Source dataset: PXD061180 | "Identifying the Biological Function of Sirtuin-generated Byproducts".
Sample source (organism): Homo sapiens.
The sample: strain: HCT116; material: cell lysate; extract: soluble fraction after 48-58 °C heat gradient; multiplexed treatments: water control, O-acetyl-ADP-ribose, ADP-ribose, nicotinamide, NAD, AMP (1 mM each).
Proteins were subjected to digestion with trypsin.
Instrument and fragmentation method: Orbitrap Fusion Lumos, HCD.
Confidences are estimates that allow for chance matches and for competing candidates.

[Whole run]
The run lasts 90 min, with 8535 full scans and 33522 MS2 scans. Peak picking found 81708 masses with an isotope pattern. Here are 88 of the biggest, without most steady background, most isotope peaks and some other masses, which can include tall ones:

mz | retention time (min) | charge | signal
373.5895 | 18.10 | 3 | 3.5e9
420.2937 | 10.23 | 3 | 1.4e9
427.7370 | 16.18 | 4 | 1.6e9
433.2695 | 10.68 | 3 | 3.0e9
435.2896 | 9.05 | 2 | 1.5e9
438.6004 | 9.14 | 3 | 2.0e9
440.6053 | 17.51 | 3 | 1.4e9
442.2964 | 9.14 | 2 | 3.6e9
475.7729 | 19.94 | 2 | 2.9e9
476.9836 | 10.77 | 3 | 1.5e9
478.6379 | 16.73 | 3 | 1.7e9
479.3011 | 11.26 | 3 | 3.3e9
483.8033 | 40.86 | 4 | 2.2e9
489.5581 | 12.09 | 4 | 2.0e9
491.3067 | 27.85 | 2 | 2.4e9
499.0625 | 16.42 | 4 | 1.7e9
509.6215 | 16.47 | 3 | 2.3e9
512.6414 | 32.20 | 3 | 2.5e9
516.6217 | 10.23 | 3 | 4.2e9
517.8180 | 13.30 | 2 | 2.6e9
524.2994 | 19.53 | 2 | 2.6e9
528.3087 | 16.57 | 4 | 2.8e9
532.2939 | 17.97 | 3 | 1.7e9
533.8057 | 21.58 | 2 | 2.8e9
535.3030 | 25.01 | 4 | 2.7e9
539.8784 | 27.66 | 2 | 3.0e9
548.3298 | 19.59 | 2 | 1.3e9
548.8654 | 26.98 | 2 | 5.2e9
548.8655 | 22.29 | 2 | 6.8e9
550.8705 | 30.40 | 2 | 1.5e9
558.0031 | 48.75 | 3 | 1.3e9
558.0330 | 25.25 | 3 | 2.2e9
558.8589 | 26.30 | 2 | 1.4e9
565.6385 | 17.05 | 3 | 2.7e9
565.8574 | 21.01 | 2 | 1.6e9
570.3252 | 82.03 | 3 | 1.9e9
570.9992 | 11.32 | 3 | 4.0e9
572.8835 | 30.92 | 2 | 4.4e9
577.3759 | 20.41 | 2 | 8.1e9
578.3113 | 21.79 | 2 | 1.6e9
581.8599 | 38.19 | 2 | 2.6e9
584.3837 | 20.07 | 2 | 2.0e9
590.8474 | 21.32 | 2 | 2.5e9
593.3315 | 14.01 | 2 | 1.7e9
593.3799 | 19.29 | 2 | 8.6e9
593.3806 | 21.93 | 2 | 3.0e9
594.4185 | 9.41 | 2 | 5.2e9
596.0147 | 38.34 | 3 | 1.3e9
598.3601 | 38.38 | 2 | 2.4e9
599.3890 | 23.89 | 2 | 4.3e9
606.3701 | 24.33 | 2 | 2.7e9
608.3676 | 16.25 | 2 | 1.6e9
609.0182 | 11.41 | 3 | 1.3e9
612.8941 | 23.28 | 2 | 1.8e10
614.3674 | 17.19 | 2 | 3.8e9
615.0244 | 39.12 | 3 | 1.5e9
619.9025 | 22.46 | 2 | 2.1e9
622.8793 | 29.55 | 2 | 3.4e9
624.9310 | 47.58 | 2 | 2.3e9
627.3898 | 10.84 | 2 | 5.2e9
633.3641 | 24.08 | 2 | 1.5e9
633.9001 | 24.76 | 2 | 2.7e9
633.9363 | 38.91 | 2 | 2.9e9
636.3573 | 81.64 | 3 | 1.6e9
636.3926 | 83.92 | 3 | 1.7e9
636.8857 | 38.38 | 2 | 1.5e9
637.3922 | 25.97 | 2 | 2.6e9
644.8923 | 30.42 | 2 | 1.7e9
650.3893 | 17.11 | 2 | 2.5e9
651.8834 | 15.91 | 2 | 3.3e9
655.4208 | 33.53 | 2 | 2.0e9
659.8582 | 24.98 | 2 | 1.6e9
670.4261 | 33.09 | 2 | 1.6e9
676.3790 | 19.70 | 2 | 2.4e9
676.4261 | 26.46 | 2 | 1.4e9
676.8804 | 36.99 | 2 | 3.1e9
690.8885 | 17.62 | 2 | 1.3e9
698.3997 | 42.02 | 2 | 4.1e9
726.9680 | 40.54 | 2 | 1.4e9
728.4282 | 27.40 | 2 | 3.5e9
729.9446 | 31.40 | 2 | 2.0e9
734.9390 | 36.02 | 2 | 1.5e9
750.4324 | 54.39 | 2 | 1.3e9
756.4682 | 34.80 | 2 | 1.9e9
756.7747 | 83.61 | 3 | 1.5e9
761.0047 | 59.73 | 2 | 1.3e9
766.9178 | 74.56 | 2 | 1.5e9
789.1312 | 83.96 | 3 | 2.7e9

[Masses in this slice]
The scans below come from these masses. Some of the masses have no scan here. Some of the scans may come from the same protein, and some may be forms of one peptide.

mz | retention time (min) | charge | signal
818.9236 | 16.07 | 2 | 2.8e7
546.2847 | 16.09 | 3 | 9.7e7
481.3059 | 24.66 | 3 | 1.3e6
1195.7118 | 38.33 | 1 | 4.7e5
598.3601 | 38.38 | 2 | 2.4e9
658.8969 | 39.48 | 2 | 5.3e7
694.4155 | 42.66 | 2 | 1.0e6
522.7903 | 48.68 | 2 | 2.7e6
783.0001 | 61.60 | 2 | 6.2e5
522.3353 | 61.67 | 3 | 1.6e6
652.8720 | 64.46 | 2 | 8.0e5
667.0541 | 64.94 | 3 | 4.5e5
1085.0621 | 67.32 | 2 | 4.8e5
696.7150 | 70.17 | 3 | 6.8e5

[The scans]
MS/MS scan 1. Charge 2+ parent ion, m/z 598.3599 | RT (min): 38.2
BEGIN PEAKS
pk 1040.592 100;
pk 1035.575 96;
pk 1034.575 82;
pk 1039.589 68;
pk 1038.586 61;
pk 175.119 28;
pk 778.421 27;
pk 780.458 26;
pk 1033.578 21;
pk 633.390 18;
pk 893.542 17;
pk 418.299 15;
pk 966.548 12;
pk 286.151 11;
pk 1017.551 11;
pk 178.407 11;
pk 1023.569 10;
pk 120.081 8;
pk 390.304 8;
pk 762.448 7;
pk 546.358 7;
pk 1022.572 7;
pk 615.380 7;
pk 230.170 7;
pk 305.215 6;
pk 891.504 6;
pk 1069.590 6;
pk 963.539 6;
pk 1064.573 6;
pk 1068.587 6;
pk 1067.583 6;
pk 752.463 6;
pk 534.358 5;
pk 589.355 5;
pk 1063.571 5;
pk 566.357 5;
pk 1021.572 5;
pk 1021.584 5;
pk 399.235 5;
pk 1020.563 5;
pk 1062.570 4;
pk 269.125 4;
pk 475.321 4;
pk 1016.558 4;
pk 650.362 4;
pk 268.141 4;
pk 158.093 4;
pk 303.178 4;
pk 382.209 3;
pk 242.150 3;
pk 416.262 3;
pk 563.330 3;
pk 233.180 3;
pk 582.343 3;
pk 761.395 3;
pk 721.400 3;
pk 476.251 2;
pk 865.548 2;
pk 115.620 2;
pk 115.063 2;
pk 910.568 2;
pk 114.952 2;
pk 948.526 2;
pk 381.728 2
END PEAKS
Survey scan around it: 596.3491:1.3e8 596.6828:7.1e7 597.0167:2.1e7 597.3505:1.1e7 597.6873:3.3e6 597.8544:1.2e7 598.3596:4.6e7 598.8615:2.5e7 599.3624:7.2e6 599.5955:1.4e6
Rank 1: (tmtpro)-IGASFLQR (very high)
Fragment assignments: y1 at 175.119 | y2 at 303.178 | y3 at 416.262 | y4 at 563.330 | y5 at 650.362 | y6 at 721.400 | y7 at 778.421 | b1 at 418.299 | b2 at 475.321 | b3 at 546.358 | b4 at 633.390 | b5 at 780.458 | b6 at 893.542 | y1-NH3 at 158.093 | y2-NH3 at 286.151 | y3-NH3 at 399.235 | y7-NH3 at 761.395 | b4-H2O at 615.380 | b5-H2O at 762.448 | a1 at 390.304 | a5 at 752.463 | a6 at 865.548 | precursor-H2O++ at 589.355 | int(SFLQ) at 476.251 | Imm-F at 120.081 | intact tag at 305.215

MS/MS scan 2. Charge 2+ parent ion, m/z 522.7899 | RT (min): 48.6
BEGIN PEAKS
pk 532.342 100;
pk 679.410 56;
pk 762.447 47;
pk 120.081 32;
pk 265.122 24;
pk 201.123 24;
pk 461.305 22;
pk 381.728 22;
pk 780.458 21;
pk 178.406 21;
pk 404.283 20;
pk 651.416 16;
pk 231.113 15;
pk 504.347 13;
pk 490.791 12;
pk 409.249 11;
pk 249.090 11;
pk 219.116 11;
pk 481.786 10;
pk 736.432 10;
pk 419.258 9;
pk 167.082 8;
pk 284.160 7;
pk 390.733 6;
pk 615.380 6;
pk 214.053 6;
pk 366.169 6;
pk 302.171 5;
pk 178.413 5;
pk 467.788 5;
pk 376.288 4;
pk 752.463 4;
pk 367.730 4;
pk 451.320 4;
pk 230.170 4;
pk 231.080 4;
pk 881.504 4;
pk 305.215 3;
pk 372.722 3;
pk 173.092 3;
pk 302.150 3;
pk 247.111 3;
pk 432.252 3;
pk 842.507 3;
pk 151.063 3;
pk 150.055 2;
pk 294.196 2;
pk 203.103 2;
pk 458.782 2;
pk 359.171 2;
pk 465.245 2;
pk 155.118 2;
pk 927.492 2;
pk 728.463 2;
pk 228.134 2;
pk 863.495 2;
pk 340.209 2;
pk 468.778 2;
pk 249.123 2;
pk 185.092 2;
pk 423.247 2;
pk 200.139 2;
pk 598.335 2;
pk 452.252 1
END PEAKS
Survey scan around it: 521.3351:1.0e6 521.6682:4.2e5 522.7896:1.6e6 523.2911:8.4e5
Rank 1: (tmtpro)-VGAFTM(ox)V (very high)
Fragment assignments: y2 at 265.122 | y3 at 366.169 | b1 at 404.283 | b2 at 461.305 | b3 at 532.342 | b4 at 679.410 | b5 at 780.458 | b6 at 927.492 | y2-CH4SO at 201.123 | y2-H2O at 247.111 | y3-CH4SO at 302.171 | b5-H2O at 762.447 | b6-CH4SO at 863.495 | a1 at 376.288 | a3 at 504.347 | a4 at 651.416 | a5 at 752.463 | precursor-CH4SO++ at 490.791 | int(TM(ox)-H2O) at 231.080 | int(FT-H2O) at 231.113 | int(TM(ox)) at 249.090 | int(FT) at 249.123 | Imm-F at 120.081 | intact tag at 305.215

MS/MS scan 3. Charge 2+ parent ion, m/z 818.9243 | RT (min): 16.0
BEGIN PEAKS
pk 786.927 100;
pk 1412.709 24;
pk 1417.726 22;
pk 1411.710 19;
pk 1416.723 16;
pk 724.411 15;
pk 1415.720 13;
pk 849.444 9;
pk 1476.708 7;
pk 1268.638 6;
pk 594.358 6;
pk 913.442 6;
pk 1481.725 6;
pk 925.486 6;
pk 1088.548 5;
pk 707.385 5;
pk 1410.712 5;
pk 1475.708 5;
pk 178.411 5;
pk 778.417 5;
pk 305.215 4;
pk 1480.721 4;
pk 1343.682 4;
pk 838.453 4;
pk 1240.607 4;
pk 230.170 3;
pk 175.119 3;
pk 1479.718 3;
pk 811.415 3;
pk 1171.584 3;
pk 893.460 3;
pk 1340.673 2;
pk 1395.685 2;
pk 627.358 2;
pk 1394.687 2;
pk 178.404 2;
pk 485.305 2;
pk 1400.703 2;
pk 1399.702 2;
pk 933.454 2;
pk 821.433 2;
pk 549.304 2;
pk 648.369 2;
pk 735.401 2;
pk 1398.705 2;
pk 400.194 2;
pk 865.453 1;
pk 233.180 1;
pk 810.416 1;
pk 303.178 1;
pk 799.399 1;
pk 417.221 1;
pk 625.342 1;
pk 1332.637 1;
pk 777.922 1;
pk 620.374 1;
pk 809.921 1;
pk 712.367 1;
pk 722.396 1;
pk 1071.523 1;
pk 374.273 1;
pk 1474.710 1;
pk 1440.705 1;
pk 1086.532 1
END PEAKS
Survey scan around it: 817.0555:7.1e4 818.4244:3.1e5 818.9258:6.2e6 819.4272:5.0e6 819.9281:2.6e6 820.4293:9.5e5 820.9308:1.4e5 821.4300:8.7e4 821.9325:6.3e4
Rank 1: (tmtpro)-PM(ox)YSNPPLNGAR (very high)
Fragment assignments: y1 at 175.119 | y3 at 303.178 | y4 at 417.221 | y6 at 627.358 | y7 at 724.411 | y8 at 838.453 | y9 at 925.486 | y10 at 1088.548 | b2 at 549.304 | b3 at 712.367 | b4 at 799.399 | b5 at 913.442 | y4-NH3 at 400.194 | y7-NH3 at 707.385 | y8-NH3 at 821.433 | y10-NH3 at 1071.523 | y11-CH4SO at 1171.584 | b2-CH4SO at 485.305 | b3-CH4SO at 648.369 | b4-CH4SO at 735.401 | b5-CH4SO at 849.444 | a1 at 374.273 | precursor-CH4SO++ at 786.927 | precursor-H2O++ at 809.921 | precursor-NH3++ at 810.416 | intact tag at 305.215

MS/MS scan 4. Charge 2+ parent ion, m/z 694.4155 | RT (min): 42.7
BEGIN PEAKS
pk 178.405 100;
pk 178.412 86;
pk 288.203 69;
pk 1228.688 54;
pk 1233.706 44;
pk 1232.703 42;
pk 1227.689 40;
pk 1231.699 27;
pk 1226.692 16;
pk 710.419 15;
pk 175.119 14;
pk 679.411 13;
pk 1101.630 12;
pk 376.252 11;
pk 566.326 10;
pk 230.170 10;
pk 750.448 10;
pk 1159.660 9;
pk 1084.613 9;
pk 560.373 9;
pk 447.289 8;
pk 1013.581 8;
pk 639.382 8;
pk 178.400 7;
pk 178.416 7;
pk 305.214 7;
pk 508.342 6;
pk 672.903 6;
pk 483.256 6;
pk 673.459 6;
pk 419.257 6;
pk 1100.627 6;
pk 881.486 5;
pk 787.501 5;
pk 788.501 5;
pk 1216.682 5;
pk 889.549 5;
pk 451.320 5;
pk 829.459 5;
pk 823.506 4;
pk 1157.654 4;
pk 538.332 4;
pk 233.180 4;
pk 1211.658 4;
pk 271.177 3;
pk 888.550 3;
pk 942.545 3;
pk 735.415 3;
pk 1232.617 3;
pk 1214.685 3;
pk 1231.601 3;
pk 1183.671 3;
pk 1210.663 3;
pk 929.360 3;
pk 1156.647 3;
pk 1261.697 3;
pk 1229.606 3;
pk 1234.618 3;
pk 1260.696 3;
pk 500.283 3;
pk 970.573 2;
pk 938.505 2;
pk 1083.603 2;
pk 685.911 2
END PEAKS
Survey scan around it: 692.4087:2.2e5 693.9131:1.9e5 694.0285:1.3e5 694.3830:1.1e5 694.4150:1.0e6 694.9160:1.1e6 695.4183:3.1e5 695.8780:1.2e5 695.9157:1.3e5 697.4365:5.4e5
Rank 1: (tmtpro)-AAILNTPDLR (very high)
Fragment assignments: y1 at 175.119 | y2 at 288.203 | y4 at 500.283 | b1 at 376.252 | b2 at 447.289 | b3 at 560.373 | b4 at 673.459 | b5 at 787.501 | b6 at 888.550 | b8 at 1100.627 | y2-NH3 at 271.177 | y4-NH3 at 483.256 | b8-NH3 at 1083.603 | intact tag at 305.214 | b5 13C at 788.501

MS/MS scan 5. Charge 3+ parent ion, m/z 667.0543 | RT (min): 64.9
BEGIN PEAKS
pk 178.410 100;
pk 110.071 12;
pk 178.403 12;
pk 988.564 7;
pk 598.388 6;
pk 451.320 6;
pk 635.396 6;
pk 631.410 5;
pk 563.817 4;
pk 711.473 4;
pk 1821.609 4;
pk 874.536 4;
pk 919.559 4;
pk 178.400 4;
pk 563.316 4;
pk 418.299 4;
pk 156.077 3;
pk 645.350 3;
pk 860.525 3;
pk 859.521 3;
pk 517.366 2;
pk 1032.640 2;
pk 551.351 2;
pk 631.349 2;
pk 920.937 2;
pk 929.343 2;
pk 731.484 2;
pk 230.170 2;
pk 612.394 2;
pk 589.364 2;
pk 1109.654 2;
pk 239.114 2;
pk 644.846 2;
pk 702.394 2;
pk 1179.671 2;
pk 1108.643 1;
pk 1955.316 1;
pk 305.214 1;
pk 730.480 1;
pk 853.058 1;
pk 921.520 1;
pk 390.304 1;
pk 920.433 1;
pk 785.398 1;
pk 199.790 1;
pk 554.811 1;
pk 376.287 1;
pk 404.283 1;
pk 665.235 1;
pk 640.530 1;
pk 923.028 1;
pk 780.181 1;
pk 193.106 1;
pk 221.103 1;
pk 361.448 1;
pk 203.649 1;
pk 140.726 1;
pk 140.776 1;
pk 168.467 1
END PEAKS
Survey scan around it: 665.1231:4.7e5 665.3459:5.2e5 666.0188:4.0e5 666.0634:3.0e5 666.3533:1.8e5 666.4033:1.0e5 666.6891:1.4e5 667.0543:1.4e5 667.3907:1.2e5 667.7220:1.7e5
Rank 1: (tmtpro)-IVNVEEHYIFK(tmtpro) (very high)
Fragment assignments: y1 at 451.320 | y2 at 598.388 | y3 at 711.473 | y4 at 874.536 | b1 at 418.299 | b2 at 517.366 | b3 at 631.410 | b4 at 730.480 | b5 at 859.521 | b6 at 988.564 | b7++ at 563.316 | b8++ at 644.846 | a1 at 390.304 | Imm-H at 110.071 | intact tag at 305.214 | b7++ 13C at 563.817 | b5 13C at 860.525

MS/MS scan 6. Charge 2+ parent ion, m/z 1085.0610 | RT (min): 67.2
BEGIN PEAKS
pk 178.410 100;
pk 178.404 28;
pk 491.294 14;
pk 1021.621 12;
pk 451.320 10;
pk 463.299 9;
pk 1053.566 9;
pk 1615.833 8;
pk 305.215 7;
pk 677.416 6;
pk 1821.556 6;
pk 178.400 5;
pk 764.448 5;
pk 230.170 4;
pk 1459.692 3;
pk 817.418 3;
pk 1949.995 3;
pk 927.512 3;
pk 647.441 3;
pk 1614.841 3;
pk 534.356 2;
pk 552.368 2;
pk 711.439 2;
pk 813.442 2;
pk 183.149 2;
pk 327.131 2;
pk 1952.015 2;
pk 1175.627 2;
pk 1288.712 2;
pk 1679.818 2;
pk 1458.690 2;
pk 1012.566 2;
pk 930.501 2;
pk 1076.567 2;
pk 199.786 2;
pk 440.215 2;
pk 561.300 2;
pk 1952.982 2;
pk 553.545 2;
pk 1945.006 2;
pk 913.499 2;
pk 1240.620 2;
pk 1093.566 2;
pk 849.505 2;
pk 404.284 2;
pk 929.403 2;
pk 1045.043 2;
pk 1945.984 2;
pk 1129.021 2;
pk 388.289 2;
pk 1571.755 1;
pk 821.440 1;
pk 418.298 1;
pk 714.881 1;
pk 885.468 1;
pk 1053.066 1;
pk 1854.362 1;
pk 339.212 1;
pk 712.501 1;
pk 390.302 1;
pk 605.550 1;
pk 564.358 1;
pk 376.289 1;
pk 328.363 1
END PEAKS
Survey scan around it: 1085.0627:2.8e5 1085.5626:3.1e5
Rank 1: (tmtpro)-WPNDIYYSDLM(ox)K(tmtpro) (very high)
Fragment assignments: y1 at 451.320 | y3 at 711.439 | y5 at 913.499 | y6 at 1076.567 | b1 at 491.294 | b4 at 817.418 | b5 at 930.501 | b6 at 1093.566 | b9 at 1458.690 | y2-CH4SO at 534.356 | y3-CH4SO at 647.441 | y5-CH4SO at 849.505 | y6-CH4SO at 1012.566 | y7-CH4SO at 1175.627 | y8-CH4SO at 1288.712 | y11-CH4SO at 1614.841 | a1 at 463.299 | precursor-CH4SO++ at 1053.066 | intact tag at 305.215 | b9 13C at 1459.692

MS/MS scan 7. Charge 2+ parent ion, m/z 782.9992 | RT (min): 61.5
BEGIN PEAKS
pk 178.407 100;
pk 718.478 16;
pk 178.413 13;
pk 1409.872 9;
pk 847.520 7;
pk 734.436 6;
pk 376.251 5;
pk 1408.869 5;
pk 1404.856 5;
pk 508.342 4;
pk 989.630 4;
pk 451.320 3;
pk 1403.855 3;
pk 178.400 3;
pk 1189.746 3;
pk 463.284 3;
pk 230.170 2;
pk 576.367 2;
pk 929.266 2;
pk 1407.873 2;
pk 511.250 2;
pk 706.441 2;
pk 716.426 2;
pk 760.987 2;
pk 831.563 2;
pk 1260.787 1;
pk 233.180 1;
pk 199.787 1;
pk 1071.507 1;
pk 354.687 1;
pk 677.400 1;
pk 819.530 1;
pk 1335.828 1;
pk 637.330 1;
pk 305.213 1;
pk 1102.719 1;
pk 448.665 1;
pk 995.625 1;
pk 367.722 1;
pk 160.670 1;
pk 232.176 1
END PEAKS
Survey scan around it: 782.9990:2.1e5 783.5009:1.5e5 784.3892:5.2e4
Rank 1: (tmtpro)-ASLGTLPLGK(tmtpro) (very high)
Fragment assignments: y1 at 451.320 | y2 at 508.342 | y4 at 718.478 | y5 at 831.563 | y7 at 989.630 | y8 at 1102.719 | y9 at 1189.746 | b1 at 376.251 | b2 at 463.284 | b3 at 576.367 | b5 at 734.436 | b6 at 847.520 | b5-H2O at 716.426 | a5 at 706.441 | a6 at 819.530 | intact tag at 305.213

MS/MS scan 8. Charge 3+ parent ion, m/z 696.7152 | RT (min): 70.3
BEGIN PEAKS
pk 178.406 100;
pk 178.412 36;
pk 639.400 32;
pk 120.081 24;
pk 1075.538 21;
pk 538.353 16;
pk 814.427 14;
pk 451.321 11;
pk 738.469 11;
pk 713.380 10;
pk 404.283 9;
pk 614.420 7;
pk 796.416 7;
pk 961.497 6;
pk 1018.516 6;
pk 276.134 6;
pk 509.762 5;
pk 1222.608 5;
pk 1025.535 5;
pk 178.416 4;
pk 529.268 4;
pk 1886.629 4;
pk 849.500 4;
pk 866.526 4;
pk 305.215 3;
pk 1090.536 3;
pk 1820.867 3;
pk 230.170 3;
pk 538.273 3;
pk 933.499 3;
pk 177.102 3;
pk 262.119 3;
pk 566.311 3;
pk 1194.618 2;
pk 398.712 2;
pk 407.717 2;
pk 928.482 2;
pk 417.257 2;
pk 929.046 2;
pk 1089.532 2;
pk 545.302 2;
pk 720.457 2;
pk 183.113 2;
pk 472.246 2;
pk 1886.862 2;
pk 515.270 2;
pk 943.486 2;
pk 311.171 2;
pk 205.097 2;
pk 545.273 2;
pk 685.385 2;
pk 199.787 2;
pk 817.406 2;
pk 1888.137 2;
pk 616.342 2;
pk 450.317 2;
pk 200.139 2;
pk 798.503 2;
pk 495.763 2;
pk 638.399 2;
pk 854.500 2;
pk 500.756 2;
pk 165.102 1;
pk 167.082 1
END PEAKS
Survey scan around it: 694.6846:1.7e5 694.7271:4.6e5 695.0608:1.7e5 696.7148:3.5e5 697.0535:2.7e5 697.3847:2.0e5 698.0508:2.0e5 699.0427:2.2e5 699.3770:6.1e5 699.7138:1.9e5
Rank 1: (tmtpro)-SSSFTFGGFQVTSK(tmtpro) (very high)
Fragment assignments: y1 at 451.321 | y2 at 538.353 | y3 at 639.400 | y4 at 738.469 | y5 at 866.526 | b3 at 566.311 | b4 at 713.380 | b5 at 814.427 | b6 at 961.497 | b7 at 1018.516 | b8 at 1075.538 | b9 at 1222.608 | y4-H2O at 720.457 | y5-NH3 at 849.500 | b5-H2O at 796.416 | b6-H2O at 943.486 | a4 at 685.385 | a6 at 933.499 | a9 at 1194.618 | int(FG-CO) at 177.102 | int(FG) at 205.097 | int(FGG) at 262.119 | int(FQ) at 276.134 | Imm-F at 120.081 | intact tag at 305.215

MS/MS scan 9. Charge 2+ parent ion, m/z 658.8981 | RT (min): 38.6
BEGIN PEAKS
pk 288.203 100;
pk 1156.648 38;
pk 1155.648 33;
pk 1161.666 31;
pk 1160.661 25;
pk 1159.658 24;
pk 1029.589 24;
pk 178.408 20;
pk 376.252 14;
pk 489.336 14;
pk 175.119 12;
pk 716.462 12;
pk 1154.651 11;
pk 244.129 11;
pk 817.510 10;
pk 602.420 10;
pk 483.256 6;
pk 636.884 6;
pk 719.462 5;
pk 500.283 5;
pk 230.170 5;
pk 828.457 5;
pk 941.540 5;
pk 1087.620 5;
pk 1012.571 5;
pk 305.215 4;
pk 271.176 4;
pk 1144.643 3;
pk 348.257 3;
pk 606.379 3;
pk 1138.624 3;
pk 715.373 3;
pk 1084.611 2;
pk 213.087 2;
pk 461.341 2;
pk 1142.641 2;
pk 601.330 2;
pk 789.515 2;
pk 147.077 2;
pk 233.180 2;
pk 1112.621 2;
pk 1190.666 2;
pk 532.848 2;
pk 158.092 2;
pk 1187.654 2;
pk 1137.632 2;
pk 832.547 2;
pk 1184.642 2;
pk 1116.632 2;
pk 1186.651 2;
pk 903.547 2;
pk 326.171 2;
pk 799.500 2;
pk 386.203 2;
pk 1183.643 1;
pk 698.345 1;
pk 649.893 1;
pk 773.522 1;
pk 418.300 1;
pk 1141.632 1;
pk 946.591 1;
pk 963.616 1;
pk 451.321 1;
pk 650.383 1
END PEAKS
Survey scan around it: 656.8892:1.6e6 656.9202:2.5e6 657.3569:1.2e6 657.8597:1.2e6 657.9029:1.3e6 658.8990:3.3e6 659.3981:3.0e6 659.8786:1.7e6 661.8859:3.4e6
Relative to scan 4, the neutral mass is about 71.03 Da lighter. Shared peaks include scan 4's b1, y1, y2 and y4. Moved by the same mass: scan 4's b3 to 489.336 (b2 here), b4 to 602.420 (b3 here), b5 to 716.462 (b4 here), b6 to 817.510 (b5 here), b8 to 1029.589 (b7 here).
Rank 1: (tmtpro)-AILNTPDLR (very high)
Fragment assignments: y1 at 175.119 | y2 at 288.203 | y4 at 500.283 | y5 at 601.330 | y6 at 715.373 | y7 at 828.457 | y8 at 941.540 | b1 at 376.252 | b2 at 489.336 | b3 at 602.420 | b4 at 716.462 | b5 at 817.510 | b7 at 1029.589 | y1-NH3 at 158.092 | y2-NH3 at 271.176 | y3-NH3 at 386.203 | y4-NH3 at 483.256 | y6-NH3 at 698.345 | b5-H2O at 799.500 | b7-NH3 at 1012.571 | a1 at 348.257 | a2 at 461.341 | a5 at 789.515 | precursor-H2O++ at 649.893 | precursor-NH3++ at 650.383 | int(PD) at 213.087 | int(PDL) at 326.171 | intact tag at 305.215

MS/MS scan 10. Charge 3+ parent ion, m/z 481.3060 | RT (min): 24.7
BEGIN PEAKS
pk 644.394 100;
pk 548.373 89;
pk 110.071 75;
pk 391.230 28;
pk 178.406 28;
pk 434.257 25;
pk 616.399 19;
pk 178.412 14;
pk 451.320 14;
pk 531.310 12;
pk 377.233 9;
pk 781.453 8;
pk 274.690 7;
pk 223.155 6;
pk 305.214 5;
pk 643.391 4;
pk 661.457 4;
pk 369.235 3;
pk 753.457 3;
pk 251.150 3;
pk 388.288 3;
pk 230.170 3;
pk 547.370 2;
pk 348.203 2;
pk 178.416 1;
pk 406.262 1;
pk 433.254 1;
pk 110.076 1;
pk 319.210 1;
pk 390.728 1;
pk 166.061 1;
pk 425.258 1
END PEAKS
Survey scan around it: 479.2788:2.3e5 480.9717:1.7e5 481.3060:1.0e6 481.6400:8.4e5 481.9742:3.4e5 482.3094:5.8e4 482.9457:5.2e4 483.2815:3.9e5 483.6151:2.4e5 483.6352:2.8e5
Rank 1: (tmtpro)-EPIHIPK(tmtpro) (very high)
Fragment assignments: y1 at 451.320 | y2 at 548.373 | y2++ at 274.690 | y3 at 661.457 | b1 at 434.257 | b2 at 531.310 | b3 at 644.394 | b4 at 781.453 | b4++ at 391.230 | a1 at 406.262 | a3 at 616.399 | a4 at 753.457 | int(IH-CO) at 223.155 | int(IH) at 251.150 | int(PIH) at 348.203 | Imm-H at 110.071 | intact tag at 305.214

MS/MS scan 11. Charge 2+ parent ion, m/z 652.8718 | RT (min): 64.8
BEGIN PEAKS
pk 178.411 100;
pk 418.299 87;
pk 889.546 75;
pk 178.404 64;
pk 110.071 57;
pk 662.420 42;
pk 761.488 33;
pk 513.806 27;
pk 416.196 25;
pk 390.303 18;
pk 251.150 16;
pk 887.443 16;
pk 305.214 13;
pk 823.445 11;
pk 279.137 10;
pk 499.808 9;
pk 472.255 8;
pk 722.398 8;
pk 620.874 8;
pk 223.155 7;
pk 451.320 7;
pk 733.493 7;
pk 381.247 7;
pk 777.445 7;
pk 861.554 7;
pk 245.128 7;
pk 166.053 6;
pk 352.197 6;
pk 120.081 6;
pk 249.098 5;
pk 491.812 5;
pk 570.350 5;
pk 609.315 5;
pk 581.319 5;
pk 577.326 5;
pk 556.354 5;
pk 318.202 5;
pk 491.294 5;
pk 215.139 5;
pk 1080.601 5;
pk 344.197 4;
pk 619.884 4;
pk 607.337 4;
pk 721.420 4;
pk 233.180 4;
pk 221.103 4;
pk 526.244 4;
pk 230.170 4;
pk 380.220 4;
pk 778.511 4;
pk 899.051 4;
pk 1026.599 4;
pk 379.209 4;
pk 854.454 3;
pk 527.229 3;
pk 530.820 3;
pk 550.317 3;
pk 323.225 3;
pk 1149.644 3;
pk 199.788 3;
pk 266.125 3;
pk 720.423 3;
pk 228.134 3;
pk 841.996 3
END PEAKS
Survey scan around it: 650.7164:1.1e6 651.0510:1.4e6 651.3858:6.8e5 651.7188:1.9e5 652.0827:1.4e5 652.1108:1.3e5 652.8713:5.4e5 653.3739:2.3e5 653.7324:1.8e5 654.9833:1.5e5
Rank 1: (tmtpro)-IPFVQHLM(ox) (very high)
Fragment assignments: y1 at 166.053 | y2 at 279.137 | y3 at 416.196 | y7 at 887.443 | b1 at 418.299 | b3 at 662.420 | b4 at 761.488 | b5 at 889.546 | b6 at 1026.599 | b6++ at 513.806 | b7++ at 570.350 | y2-CH4SO at 215.139 | y3-CH4SO at 352.197 | y4-H2O at 526.244 | y4-NH3 at 527.229 | y7-CH4SO at 823.445 | a1 at 390.303 | a4 at 733.493 | a5 at 861.554 | precursor-CH4SO++ at 620.874 | int(HL-CO) at 223.155 | int(VQ) at 228.134 | int(PF) at 245.128 | int(HL) at 251.150 | int(QH) at 266.125 | int(PFV) at 344.197 | int(QHL) at 379.209 | int(PFVQ) at 472.255 | int(PFVQH) at 609.315 | int(PFVQHL) at 722.398 | Imm-H at 110.071 | Imm-F at 120.081 | intact tag at 305.214

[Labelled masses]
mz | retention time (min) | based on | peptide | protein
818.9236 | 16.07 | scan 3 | (tmtpro)-PM(ox)YSNPPLNGAR | GOT2
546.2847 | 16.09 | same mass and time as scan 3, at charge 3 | (tmtpro)-PM(ox)YSNPPLNGAR | GOT2
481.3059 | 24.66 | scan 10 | (tmtpro)-EPIHIPK(tmtpro) | TRIO
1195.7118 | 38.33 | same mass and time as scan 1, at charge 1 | (tmtpro)-IGASFLQR | GOT2
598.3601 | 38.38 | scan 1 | (tmtpro)-IGASFLQR | GOT2
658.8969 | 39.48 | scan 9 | (tmtpro)-AILNTPDLR | GOT2
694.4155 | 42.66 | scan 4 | (tmtpro)-AAILNTPDLR | GOT2
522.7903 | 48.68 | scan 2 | (tmtpro)-VGAFTM(ox)V | GOT2
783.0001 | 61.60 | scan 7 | (tmtpro)-ASLGTLPLGK(tmtpro) | TRIO
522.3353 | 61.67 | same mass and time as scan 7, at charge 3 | (tmtpro)-ASLGTLPLGK(tmtpro) | TRIO
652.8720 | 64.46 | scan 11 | (tmtpro)-IPFVQHLM(ox) | HLCS
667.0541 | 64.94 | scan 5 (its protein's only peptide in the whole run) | (tmtpro)-IVNVEEHYIFK(tmtpro) | TCTN2 (rests on one peptide)
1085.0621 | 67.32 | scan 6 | (tmtpro)-WPNDIYYSDLM(ox)K(tmtpro) | HLCS
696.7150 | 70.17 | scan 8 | (tmtpro)-SSSFTFGGFQVTSK(tmtpro) | HLCS

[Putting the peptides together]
- Scans 1, 2, 3, 4 and 9: 5 peptides of Aspartate aminotransferase, mitochondrial (GOT2, P00505). These scans cover residues 140-147, 288-294, 314-325 and 328-337 of its 430 residues.
- Scans 6, 8 and 11: 3 peptides of Biotin--protein ligase (HLCS, P50747). These scans cover residues 247-260, 538-545 and 568-579 of its 726 residues.
- Scans 7 and 10: 2 peptides of Triple functional domain protein (TRIO, O75962). These scans cover residues 1603-1609 and 2439-2448 of its 3097 residues.